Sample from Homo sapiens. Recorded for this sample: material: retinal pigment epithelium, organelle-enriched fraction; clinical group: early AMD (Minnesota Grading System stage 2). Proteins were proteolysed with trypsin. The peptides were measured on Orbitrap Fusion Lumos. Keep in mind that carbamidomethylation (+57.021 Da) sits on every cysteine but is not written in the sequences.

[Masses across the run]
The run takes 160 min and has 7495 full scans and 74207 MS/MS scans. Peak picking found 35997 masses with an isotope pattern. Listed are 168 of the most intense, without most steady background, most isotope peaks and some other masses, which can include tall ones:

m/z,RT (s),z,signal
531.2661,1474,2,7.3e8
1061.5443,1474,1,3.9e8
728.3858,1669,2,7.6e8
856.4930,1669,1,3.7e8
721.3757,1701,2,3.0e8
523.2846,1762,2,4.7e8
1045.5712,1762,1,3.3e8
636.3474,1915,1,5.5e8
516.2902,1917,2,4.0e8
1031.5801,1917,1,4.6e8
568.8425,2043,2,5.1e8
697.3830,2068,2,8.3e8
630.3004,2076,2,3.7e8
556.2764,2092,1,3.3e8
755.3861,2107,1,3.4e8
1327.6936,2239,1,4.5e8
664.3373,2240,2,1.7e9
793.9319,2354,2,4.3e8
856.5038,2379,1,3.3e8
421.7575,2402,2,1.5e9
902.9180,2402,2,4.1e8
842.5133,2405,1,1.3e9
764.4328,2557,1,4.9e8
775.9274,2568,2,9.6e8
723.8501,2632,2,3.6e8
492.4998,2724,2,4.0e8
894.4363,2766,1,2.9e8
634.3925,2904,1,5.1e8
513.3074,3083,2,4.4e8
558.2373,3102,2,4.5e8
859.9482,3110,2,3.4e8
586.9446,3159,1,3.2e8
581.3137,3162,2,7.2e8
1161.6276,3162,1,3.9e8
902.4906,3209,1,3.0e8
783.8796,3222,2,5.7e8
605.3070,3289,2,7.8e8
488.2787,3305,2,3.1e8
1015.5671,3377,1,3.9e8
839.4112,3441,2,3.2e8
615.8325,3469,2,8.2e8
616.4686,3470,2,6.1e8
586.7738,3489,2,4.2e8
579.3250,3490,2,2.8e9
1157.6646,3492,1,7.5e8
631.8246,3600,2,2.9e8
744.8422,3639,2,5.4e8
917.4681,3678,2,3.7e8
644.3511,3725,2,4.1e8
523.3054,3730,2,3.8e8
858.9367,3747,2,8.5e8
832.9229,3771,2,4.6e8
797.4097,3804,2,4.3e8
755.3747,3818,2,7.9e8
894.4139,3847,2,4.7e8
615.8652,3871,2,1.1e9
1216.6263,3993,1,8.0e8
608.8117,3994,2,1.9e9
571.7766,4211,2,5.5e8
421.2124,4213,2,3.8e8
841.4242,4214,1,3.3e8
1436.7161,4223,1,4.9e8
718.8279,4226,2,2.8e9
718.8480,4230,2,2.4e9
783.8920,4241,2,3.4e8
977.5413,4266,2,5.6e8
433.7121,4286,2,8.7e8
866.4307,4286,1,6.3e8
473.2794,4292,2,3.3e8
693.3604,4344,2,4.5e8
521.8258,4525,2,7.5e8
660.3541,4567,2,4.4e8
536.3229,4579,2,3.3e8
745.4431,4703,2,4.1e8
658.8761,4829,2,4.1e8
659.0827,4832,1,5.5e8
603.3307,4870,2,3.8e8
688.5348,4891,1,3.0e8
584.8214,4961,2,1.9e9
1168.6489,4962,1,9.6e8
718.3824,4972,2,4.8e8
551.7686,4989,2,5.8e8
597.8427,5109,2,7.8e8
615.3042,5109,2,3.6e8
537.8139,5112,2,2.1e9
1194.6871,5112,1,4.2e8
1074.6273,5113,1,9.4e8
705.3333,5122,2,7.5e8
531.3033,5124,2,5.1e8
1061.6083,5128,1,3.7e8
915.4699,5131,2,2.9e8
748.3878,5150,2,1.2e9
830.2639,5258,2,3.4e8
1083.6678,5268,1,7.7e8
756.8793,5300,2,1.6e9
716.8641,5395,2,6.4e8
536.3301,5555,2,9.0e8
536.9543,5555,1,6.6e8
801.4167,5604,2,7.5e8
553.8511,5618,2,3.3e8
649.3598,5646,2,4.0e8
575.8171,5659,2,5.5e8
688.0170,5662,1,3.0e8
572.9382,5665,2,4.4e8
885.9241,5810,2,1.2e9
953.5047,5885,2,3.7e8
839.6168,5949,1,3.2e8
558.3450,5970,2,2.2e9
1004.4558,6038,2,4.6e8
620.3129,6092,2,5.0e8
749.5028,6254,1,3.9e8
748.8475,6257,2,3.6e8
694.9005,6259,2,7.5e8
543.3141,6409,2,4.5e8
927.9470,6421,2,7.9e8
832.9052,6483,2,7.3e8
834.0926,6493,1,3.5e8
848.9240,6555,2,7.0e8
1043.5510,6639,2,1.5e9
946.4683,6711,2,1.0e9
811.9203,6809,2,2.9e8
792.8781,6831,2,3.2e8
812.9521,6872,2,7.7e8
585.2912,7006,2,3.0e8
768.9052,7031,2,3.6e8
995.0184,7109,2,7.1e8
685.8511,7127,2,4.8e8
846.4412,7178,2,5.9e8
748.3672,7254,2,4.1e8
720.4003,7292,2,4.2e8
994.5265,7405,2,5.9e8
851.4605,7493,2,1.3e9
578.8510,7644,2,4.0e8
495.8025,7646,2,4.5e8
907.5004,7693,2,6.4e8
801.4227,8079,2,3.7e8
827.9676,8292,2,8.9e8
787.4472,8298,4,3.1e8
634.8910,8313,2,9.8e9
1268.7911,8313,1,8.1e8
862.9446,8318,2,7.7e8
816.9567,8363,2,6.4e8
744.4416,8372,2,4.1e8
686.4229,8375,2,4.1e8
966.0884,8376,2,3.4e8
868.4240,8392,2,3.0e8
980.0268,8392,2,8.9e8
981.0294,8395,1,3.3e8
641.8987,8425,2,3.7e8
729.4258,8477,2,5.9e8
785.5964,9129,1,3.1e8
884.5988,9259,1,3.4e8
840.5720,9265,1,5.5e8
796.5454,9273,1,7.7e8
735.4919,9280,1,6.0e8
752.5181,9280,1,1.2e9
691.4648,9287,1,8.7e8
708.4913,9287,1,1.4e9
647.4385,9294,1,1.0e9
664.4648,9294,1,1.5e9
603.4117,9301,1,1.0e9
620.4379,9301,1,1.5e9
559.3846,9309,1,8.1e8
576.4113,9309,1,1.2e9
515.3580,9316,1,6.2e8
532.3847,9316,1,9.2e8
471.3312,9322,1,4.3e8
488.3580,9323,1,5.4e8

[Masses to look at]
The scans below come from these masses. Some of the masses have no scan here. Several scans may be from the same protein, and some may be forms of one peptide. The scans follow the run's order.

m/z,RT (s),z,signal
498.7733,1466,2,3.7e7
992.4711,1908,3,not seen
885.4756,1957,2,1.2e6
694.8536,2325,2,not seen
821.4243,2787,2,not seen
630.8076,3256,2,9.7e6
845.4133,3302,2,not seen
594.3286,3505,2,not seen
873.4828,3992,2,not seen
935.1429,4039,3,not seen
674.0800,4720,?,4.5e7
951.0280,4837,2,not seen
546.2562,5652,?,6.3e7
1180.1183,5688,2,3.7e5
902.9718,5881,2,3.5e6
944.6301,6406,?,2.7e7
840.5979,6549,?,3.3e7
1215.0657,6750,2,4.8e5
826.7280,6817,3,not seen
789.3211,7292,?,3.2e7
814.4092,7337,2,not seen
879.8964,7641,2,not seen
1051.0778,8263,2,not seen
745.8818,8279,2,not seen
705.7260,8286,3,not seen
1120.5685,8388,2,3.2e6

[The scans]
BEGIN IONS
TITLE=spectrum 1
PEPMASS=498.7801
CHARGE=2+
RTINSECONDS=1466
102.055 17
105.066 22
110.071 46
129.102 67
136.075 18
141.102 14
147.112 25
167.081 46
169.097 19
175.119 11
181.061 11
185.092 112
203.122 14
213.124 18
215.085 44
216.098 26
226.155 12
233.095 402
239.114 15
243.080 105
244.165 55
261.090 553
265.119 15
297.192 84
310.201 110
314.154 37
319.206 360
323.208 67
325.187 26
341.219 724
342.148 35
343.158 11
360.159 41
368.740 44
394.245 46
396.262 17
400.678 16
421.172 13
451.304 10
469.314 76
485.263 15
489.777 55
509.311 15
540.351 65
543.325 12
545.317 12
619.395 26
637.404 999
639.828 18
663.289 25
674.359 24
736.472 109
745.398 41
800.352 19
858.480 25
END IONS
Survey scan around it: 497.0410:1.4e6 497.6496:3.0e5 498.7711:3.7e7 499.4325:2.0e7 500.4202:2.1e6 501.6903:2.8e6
Hits: {"EMVPAKPPK": "99%"}
Matched peaks:
102.06	a1
129.10	y1-H2O
141.10	internal-PA-CO
147.11	y1
169.10	internal-PA
226.16	y2-H2O
233.10	a2
243.08	b2-H2O
244.17	y2
261.09	b2
297.19	internal-PAK
319.21	y6 2+
323.21	y3-H2O
341.22	y3
342.15	b3-H2O
360.16	b3
368.74	y7 2+
394.25	internal-PAKP
396.26	internal-VPAK
451.30	y4-H2O
469.31	y4
489.78	p-H2O 2+
540.35	y5
637.40	y6
736.47	y7

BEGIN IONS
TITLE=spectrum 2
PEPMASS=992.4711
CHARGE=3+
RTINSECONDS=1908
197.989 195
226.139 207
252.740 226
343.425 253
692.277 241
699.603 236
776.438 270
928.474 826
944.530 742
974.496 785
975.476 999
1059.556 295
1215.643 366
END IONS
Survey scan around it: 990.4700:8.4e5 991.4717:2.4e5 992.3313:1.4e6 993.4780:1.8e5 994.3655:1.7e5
Hits: {"DQGKDEDTEEQKEAGVGVDPAPGLQHPK with an M+1 precursor": "60%", "another sequence or form": "40%"}
Matched peaks:
776.44	y7
944.53	y9
1059.56	y10
1215.64	y12

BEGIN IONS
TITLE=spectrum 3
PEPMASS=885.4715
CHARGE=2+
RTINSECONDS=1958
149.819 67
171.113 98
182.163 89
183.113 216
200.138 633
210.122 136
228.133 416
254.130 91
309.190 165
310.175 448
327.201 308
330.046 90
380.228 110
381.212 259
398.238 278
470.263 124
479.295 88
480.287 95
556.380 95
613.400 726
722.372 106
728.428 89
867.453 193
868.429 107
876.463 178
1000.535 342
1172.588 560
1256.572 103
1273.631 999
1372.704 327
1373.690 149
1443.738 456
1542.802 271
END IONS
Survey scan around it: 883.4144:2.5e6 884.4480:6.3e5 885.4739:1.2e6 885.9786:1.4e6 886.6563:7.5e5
Hits: {"QVVAVTGDGTNDGPALKK": "99%"}
Matched peaks:
171.11	internal-VA
200.14	a2
210.12	b2-H2O
228.13	b2
309.19	b3-H2O
310.18	b3-NH3
327.20	b3
380.23	b4-H2O
381.21	b4-NH3
398.24	b4
479.30	b5-H2O
556.38	y5
613.40	y6
722.37	y15 2+
728.43	y7
876.46	p-H2O 2+
1000.54	y10
1172.59	y12
1273.63	y13
1372.70	y14
1443.74	y15
1542.80	y16

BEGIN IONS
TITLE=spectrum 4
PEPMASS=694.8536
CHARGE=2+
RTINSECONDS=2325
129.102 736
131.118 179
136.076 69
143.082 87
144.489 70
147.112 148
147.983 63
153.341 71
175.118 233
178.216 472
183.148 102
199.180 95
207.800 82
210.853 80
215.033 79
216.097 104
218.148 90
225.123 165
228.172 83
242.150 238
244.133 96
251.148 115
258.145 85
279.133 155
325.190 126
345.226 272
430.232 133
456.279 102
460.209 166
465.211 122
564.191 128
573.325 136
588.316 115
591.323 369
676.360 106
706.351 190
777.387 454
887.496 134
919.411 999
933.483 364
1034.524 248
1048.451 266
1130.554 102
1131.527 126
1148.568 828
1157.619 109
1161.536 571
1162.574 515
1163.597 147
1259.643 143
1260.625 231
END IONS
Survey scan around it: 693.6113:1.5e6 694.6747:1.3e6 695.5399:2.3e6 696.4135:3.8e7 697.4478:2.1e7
Hits: {"KVIEPMACDGLR": "99%"}
Matched peaks:
175.12	y1
228.17	b2
345.23	y3
460.21	y8 2+
919.41	y8
1048.45	y9
1161.54	y10

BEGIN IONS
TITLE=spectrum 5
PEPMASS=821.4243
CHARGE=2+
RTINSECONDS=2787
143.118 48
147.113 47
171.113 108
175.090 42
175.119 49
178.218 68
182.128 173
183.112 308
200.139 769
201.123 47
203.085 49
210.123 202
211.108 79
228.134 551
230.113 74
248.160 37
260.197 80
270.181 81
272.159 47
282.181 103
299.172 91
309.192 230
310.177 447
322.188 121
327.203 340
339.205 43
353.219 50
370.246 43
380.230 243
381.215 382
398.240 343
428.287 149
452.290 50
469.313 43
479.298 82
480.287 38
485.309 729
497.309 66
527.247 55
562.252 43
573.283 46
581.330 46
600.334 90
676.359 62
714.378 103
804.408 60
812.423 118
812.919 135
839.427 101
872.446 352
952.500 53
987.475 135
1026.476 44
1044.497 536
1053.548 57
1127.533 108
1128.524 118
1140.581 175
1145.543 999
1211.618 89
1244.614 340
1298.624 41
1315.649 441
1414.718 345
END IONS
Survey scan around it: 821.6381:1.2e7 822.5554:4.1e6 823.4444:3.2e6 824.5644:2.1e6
Relative to scan 3, the neutral mass is about 128.09 Da lighter. Shared peaks include that scan's b2, b3 and b4. Moved by the same mass: that scan's y5 to 428.29 (y4 here), y6 to 485.31 (y5 here), y7 to 600.33 (y6 here), y10 to 872.45 (y9 here), y12 to 1044.50 (y11 here).
Hits: {"QVVAVTGDGTNDGPALK": "99%"}
Matched peaks:
143.12	internal-VA-CO
147.11	y1
171.11	internal-VA
183.11	internal-VT-H2O
200.14	a2
201.12	internal-VT
210.12	b2-H2O
211.11	b2-NH3
228.13	b2
260.20	y2
270.18	internal-VVA
272.16	internal-AVT
282.18	internal-PAL
309.19	b3-H2O
310.18	b3-NH3
327.20	b3
339.21	internal-GPAL
370.25	a4
380.23	b4-H2O
381.22	b4-NH3
398.24	b4
428.29	y4
469.31	a5
479.30	b5-H2O
480.29	b5-NH3
485.31	y5
497.31	b5
581.33	b6-NH3
600.33	y6
714.38	y7
812.42	p-H2O 2+
812.92	p-NH3 2+
872.45	y9
987.48	y10
1026.48	y11-H2O
1044.50	y11
1127.53	y12-H2O
1128.52	y12-NH3
1145.54	y12
1244.61	y13
1298.62	y14-NH3
1315.65	y14
1414.72	y15

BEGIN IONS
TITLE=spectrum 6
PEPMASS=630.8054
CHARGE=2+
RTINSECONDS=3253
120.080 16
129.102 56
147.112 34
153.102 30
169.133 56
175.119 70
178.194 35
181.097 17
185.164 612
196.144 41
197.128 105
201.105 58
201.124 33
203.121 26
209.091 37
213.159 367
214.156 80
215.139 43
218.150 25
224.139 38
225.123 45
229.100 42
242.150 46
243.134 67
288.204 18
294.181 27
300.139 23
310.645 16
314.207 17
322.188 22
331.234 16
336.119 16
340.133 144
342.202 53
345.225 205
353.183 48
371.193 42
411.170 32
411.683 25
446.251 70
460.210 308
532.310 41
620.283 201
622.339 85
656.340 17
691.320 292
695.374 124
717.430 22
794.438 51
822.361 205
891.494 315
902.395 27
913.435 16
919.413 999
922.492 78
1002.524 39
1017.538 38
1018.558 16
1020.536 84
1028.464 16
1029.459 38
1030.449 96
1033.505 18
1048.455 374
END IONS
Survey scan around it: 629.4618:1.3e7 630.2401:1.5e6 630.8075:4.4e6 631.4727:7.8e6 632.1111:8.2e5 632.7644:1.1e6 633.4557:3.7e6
Relative to scan 4, the neutral mass is about 128.10 Da lighter. Recurring here: scan 4's y1, y3, y8, y8 2+ and y9.
Hits: {"VIEPMACDGLR": "99%"}
Matched peaks:
175.12	y1
185.16	a2
201.11	internal-PM-CO
213.16	b2
215.14	internal-IE-CO
225.12	internal-IE-H2O
229.10	internal-PM
243.13	internal-IE
288.20	y2
300.14	internal-PMA
310.65	y5 2+
314.21	a3
342.20	b3
345.23	y3
411.68	y7 2+
460.21	y8 2+
620.28	y5
691.32	y6
822.36	y7
919.41	y8
1030.45	y9-H2O
1048.46	y9

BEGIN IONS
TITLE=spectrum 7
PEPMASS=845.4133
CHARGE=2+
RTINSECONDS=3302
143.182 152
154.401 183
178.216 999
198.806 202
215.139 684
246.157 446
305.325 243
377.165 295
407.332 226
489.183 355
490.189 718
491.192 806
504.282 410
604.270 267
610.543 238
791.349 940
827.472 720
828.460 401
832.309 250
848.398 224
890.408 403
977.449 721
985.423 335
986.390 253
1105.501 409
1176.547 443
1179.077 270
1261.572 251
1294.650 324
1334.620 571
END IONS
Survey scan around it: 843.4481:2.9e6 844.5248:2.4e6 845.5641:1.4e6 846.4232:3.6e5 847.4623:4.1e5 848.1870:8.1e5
Hits: {"EILGTAQSVGCNVDGR[+14.0157]": "40%", "another sequence or form": "60%"}
Matched peaks:
215.14	a2
246.16	y2
791.35	y7
977.45	y9
1105.50	y10
1176.55	y11
1334.62	y13

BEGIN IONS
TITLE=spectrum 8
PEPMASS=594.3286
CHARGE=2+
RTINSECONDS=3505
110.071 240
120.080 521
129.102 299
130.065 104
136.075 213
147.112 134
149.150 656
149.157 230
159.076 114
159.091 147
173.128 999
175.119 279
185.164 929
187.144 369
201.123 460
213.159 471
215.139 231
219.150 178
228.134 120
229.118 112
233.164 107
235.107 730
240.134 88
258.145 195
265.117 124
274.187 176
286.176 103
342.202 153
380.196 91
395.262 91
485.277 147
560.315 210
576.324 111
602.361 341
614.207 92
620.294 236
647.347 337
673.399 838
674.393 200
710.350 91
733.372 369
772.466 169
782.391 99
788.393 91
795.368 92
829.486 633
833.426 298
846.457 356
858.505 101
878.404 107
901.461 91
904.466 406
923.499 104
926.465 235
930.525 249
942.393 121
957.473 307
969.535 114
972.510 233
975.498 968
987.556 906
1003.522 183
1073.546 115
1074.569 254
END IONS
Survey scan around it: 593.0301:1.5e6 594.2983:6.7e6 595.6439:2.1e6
Hits: {"IVELLNETEK": "99%"}
Matched peaks:
129.10	y1-H2O
147.11	y1
185.16	a2
213.16	b2
258.15	y2-H2O
342.20	b3
620.29	y5
733.37	y6
846.46	y7
975.50	y8
1074.57	y9

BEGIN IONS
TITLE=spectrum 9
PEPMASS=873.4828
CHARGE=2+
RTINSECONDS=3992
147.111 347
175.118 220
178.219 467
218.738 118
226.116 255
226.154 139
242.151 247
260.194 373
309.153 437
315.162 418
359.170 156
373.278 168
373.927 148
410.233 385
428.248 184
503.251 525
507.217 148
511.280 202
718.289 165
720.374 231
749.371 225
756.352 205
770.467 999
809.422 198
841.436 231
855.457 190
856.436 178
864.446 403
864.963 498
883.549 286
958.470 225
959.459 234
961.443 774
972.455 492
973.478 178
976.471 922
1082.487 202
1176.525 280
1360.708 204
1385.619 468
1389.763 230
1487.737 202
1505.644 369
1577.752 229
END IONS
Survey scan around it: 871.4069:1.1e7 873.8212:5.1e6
Hits: {"KPMTNYQIPQTALLK": "99%"}
Matched peaks:
147.11	y1
226.15	b2
260.19	y2
373.28	y3
507.22	internal-TNYQ
511.28	internal-PQTAL
770.47	y7
809.42	y14 2+
864.96	p-NH3 2+
883.55	y8
958.47	b8-H2O
959.46	b8-NH3
976.47	b8
1389.76	y12

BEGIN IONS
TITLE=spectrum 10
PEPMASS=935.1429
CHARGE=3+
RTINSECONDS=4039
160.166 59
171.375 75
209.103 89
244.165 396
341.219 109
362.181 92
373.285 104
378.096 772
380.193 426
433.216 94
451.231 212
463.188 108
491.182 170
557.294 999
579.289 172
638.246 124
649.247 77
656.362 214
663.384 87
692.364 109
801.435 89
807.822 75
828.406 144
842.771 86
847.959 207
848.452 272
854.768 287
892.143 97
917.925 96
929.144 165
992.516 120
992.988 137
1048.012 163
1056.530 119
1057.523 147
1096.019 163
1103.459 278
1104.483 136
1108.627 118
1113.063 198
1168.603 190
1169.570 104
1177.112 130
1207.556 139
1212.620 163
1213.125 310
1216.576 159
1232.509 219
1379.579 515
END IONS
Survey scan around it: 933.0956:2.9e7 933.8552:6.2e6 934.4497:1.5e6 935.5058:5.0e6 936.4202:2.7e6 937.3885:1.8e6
Hits: {"ELHAQLQSSDGTGQSRPPLPSEDLLK": "90%"}
Matched peaks:
362.18	b3-H2O
373.29	y3
380.19	b3
433.22	b4-H2O
451.23	b4
579.29	b5
692.36	b6
801.44	y7
847.96	y16 2+
929.14	p-H2O 3+
992.52	y19 2+
992.99	b19-H2O 2+
1048.01	y20-NH3 2+
1056.53	y20 2+
1108.63	y10
1113.06	y21 2+
1168.60	y22-NH3 2+
1177.11	y22 2+
1207.56	b23-NH3 2+
1212.62	y23 2+
1213.13	y23 2+ isotope

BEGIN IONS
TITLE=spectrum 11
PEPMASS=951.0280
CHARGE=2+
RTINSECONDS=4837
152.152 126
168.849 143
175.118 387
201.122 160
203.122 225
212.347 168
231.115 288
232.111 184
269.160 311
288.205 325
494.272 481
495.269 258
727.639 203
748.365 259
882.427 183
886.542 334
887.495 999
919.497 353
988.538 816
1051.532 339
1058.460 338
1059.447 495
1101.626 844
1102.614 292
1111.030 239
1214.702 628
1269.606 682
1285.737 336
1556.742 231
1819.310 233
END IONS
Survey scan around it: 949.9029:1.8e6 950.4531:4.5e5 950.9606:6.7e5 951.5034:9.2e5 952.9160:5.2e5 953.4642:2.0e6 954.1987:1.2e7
Hits: {"MVLGSQALLTPTSADKLR": "90%"}
Matched peaks:
175.12	y1
203.12	a2
231.12	b2
288.21	y2
887.50	y8
988.54	y9
1101.63	y10
1214.70	y11
1285.74	y12

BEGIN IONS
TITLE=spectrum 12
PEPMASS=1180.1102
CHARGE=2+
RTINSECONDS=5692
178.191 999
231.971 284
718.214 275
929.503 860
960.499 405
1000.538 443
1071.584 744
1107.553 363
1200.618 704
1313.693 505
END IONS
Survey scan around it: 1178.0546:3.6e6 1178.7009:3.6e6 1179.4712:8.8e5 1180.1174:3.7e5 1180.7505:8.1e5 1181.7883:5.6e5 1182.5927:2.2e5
Hits: {"VTECLSLDKLEAAPSEAALVSR": "60%", "another sequence or form": "40%"}
Matched peaks:
929.50	y9
1000.54	y10
1071.58	y11
1200.62	y12
1313.69	y13

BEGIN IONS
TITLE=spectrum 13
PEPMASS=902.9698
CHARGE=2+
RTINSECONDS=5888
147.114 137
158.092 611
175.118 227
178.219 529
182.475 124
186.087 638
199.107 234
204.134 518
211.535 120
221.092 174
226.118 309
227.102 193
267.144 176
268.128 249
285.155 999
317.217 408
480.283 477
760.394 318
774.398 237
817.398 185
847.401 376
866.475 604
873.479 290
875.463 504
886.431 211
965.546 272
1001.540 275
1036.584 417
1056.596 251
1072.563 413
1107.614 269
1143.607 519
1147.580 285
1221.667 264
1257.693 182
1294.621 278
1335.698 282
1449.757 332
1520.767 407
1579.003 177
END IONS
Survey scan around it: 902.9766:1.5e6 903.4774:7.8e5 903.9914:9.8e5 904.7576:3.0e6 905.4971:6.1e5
Hits: {"NAVANNNAAVCLLYLGK": "99%"}
Matched peaks:
147.11	y1
158.09	a2
186.09	b2
204.13	y2
267.14	b3-H2O
268.13	b3-NH3
285.16	b3
317.22	y3
480.28	y4
866.48	y7
965.55	y8
1036.58	y9
1107.61	y10
1221.67	y11
1335.70	y12
1449.76	y13
1520.77	y14

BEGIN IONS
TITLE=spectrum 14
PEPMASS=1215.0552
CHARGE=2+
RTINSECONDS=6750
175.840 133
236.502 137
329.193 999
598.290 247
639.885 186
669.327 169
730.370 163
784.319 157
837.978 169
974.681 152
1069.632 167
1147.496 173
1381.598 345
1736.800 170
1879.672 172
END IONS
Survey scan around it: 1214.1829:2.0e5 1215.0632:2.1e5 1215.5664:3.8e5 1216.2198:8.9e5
Hits: {"LSPTMYGAQVSFFSEDAPGDPGR": "90%"}
Matched peaks:
329.19	y3
598.29	y6
669.33	y7
1147.50	y11
1381.60	y13
1736.80	y17

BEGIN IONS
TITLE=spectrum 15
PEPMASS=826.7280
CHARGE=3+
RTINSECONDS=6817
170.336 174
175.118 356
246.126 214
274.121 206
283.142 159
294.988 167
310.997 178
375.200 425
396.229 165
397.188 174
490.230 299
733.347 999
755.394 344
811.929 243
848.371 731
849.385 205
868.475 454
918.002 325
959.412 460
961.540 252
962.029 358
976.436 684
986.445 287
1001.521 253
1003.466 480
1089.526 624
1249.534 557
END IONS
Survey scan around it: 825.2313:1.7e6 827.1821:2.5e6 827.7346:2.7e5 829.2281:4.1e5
Hits: {"AYMQNPNAIILCIQDGSVDAER": "90%"}
Matched peaks:
175.12	y1
246.13	internal-LC-CO
274.12	internal-LC
283.14	internal-PNA
375.20	y3
490.23	y4
733.35	y7
848.37	y8
959.41	y9-NH3
976.44	y9
986.45	b9-NH3
1003.47	b9
1089.53	y10
1249.53	y11

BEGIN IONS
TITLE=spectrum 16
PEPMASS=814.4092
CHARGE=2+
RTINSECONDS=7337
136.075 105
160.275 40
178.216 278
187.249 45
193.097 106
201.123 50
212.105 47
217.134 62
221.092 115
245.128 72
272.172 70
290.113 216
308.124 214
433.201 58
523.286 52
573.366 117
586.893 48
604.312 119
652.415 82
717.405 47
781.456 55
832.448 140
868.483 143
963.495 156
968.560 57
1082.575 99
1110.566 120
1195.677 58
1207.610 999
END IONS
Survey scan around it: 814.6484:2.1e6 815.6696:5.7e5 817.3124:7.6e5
Hits: {"GYSIPFMGSDVSVVR[+14.0157]": "65%", "GYSIPFMGSD[+14.0157]VSVVR": "15%", "another sequence or form": "20%"}
Same sequence; the site is what is uncertain.
Matched peaks for the first candidate:
136.08	imm Y
193.10	a2
201.12	internal-SI
217.13	internal-PF-CO
221.09	b2
245.13	internal-PF
290.11	b3-H2O
308.12	b3
573.37	y5
604.31	y11 2+
832.45	y8
963.50	y9
1110.57	y10
1207.61	y11

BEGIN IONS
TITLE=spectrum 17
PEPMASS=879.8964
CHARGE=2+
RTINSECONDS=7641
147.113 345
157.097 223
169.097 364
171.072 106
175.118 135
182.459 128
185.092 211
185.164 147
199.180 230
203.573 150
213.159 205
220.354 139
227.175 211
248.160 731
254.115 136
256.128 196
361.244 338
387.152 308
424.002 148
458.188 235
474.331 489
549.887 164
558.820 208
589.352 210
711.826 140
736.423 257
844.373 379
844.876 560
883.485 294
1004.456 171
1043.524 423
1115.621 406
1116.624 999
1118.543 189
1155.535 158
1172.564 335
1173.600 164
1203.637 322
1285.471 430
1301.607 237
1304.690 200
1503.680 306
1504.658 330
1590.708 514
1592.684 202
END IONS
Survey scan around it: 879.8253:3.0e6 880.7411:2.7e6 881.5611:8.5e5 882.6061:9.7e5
Hits: {"APSSDEECFFDLLTK": "99%"}
Matched peaks:
147.11	y1
157.10	internal-PS-CO
169.10	b2
185.09	internal-PS
199.18	internal-LL-CO
227.18	internal-LL
248.16	y2
256.13	b3
361.24	y3
387.15	internal-PSSD
458.19	b5
474.33	y4
589.35	y5
736.42	y6
844.37	y14 2+
844.88	y14 2+ isotope
883.49	y7
1043.52	y8
1155.54	y9-NH3
1172.56	y9
1285.47	b11
1301.61	y10
1590.71	y13

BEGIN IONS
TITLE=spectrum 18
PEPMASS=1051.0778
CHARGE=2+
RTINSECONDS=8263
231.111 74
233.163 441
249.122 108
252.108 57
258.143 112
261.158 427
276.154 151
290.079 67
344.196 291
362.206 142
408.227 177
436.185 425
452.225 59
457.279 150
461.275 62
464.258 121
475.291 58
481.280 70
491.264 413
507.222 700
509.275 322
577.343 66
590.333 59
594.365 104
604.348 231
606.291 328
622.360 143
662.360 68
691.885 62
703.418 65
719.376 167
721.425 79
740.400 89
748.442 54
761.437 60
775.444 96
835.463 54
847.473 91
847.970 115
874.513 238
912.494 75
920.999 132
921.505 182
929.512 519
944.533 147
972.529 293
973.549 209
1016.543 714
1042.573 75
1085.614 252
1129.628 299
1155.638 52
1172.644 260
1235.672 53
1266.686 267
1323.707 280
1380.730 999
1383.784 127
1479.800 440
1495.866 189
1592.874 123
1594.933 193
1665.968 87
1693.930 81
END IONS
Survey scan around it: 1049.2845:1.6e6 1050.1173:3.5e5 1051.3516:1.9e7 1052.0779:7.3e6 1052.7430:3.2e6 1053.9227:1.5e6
Hits: {"FIFTLVGGHISPLLVACEK": "99%"}
Matched peaks:
231.11	internal-FT-H2O
233.16	a2
249.12	internal-FT
252.11	internal-GGH
258.14	y2-H2O
261.16	b2
276.15	y2
290.08	internal-CE
344.20	internal-IFT-H2O
362.21	internal-IFT
408.23	b3
436.19	y3
461.28	internal-FTLV
475.29	internal-IFTL
481.28	a4
491.26	b4-H2O
507.22	y4
509.28	b4
594.37	a5
604.35	b5-H2O
606.29	y5
622.36	b5
662.36	y12 2+
703.42	b6-H2O
719.38	y6
721.43	b6
740.40	y14 2+
748.44	b14 2+
835.46	b8
847.47	y16 2+
847.97	y16 2+ isotope
921.00	y17 2+
921.51	y17 2+ isotope
929.51	y8
944.53	a9
972.53	b9
1016.54	y9
1042.57	p-NH3 2+
1085.61	b10
1129.63	y10
1172.64	b11
1266.69	y11
1323.71	y12
1380.73	y13
1479.80	y14
1495.87	b14
1592.87	y15
1594.93	b15
1665.97	b16
1693.93	y16

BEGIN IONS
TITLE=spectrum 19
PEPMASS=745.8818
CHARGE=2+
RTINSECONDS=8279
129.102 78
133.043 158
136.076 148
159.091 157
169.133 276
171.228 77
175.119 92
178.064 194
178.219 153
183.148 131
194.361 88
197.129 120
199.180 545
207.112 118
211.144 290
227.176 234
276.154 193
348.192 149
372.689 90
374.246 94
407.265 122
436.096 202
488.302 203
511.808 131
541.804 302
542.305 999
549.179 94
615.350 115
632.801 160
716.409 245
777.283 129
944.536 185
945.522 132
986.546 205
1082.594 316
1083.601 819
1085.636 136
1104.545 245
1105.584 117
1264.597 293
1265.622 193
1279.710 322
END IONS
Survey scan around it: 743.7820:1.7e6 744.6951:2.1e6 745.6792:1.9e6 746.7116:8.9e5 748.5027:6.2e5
Hits: unknown

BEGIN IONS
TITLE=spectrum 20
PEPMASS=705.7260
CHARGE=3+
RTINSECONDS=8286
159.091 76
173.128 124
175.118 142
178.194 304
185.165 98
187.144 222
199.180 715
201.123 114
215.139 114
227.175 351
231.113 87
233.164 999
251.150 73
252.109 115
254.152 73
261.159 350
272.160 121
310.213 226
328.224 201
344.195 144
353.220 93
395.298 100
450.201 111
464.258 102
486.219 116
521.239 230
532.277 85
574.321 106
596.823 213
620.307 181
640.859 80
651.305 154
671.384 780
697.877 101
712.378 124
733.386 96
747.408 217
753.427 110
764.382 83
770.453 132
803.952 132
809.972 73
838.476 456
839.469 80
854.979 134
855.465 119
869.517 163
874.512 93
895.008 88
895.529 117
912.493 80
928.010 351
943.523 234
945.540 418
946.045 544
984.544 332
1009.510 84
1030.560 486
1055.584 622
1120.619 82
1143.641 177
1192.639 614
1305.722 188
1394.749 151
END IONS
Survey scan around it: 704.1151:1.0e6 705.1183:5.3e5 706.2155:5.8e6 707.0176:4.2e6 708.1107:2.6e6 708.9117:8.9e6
Against scan 18, the neutral mass is about 14.02 Da heavier. Recurring here: scan 18's b2. Moved by the same mass: scan 18's y3 to 450.20, y4 to 521.24, y5 to 620.31, y6 to 733.39, y8 to 943.52.
Hits: {"FIFTLVGGHISPLLVACE[+14.0157]K": "90%"}
Matched peaks:
233.16	a2
252.11	internal-GGH
261.16	b2
272.16	y2-H2O
450.20	y3
521.24	y4
620.31	y5
640.86	y11 2+
697.88	y13 2+
733.39	y6
747.41	y14 2+
803.95	y15 2+
928.01	y17 2+
943.52	y8
984.54	y18 2+
1030.56	y9
1143.64	y10
1394.75	y13

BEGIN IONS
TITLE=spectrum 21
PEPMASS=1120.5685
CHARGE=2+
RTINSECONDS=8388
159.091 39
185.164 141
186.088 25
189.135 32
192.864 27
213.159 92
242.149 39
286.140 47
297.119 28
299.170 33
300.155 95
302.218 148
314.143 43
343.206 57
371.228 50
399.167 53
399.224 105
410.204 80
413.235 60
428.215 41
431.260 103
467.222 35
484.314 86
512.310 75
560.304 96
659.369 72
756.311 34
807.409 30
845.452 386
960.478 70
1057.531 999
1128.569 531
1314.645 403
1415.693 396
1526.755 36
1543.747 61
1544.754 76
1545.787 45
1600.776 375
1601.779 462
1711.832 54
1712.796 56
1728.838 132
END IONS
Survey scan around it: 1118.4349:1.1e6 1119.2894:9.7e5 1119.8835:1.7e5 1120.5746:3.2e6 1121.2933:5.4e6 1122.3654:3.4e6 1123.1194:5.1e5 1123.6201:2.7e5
Hits: {"LVEGLQGQTWAPDWVEELR[+14.0157]": "90%"}
Matched peaks:
159.09	imm W
185.16	a2
186.09	internal-QG
189.14	y1
213.16	b2
242.15	internal-LQ
286.14	internal-VEG
299.17	internal-GLQ
300.16	internal-EGL
302.22	y2
371.23	a4
399.17	internal-PDW
399.22	b4
428.22	internal-EGLQ
431.26	y3
484.31	a5
512.31	b5
560.30	y4
659.37	y5
845.45	y6
960.48	y7
1057.53	y8
1128.57	y9
1314.65	y10
1415.69	y11
1543.75	y12
1544.75	y12 isotope
1600.78	y13
1601.78	y13 isotope
1728.84	y14

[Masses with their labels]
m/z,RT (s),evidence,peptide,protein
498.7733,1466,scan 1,EMVPAKPPK,ILVBL
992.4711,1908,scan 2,DQGKDEDTEEQKEAGVGVDPAPGLQHPK with an M+1 precursor (uncertain),"ABCA7, if the peptide is right"
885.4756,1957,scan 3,QVVAVTGDGTNDGPALKK,ATP2B2 (or a close relative)
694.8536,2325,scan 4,KVIEPMACDGLR,ATP2B2
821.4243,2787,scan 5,QVVAVTGDGTNDGPALK,ATP2B2 (or a close relative)
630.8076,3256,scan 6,VIEPMACDGLR,ATP2B2 (or a close relative)
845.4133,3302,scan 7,EILGTAQSVGCNVDGR[+14.0157] (only a guess),"RPL12, if the peptide is right"
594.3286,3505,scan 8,IVELLNETEK,AKAP9
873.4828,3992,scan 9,KPMTNYQIPQTALLK,VPS52
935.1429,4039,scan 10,ELHAQLQSSDGTGQSRPPLPSEDLLK,AKAP9
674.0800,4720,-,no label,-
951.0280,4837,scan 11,MVLGSQALLTPTSADKLR,ILVBL
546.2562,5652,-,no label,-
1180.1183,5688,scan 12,VTECLSLDKLEAAPSEAALVSR (uncertain),"ABCA7, if the peptide is right"
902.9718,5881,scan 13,NAVANNNAAVCLLYLGK,TRAPPC12
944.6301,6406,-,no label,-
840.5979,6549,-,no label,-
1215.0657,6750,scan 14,LSPTMYGAQVSFFSEDAPGDPGR,ABCA7
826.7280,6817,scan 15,AYMQNPNAIILCIQDGSVDAER,OPA1
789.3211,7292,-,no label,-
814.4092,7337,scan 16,GYSIPFMGSDVSVVR[+14.0157] (site uncertain),SCCPDH
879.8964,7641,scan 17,APSSDEECFFDLLTK,GPSM1
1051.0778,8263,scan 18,FIFTLVGGHISPLLVACEK,ILVBL
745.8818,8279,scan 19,no label,-
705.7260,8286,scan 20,FIFTLVGGHISPLLVACE[+14.0157]K,ILVBL
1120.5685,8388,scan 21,LVEGLQGQTWAPDWVEELR[+14.0157],ILVBL

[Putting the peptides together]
- Scans 1, 11, 18, 20 and 21: 4 peptides of 2-hydroxyacyl-CoA lyase 2 (ILVBL, A1L0T0). These scans cover residues 69-87, 222-230, 288-305 and 405-423 of its 632 residues.
- Scans 3, 4, 5 and 6: 4 peptides of Plasma membrane calcium-transporting ATPase 2 (ATP2B2, Q01814). These scans cover residues 659-670 and 813-830 of its 1243 residues. 3 of the peptides could also come from a close relative.
- Scans 8 and 10: 2 peptides of A-kinase anchor protein 9 (AKAP9, Q99996). These scans cover residues 3321-3346 and 3359-3368 of its 3907 residues.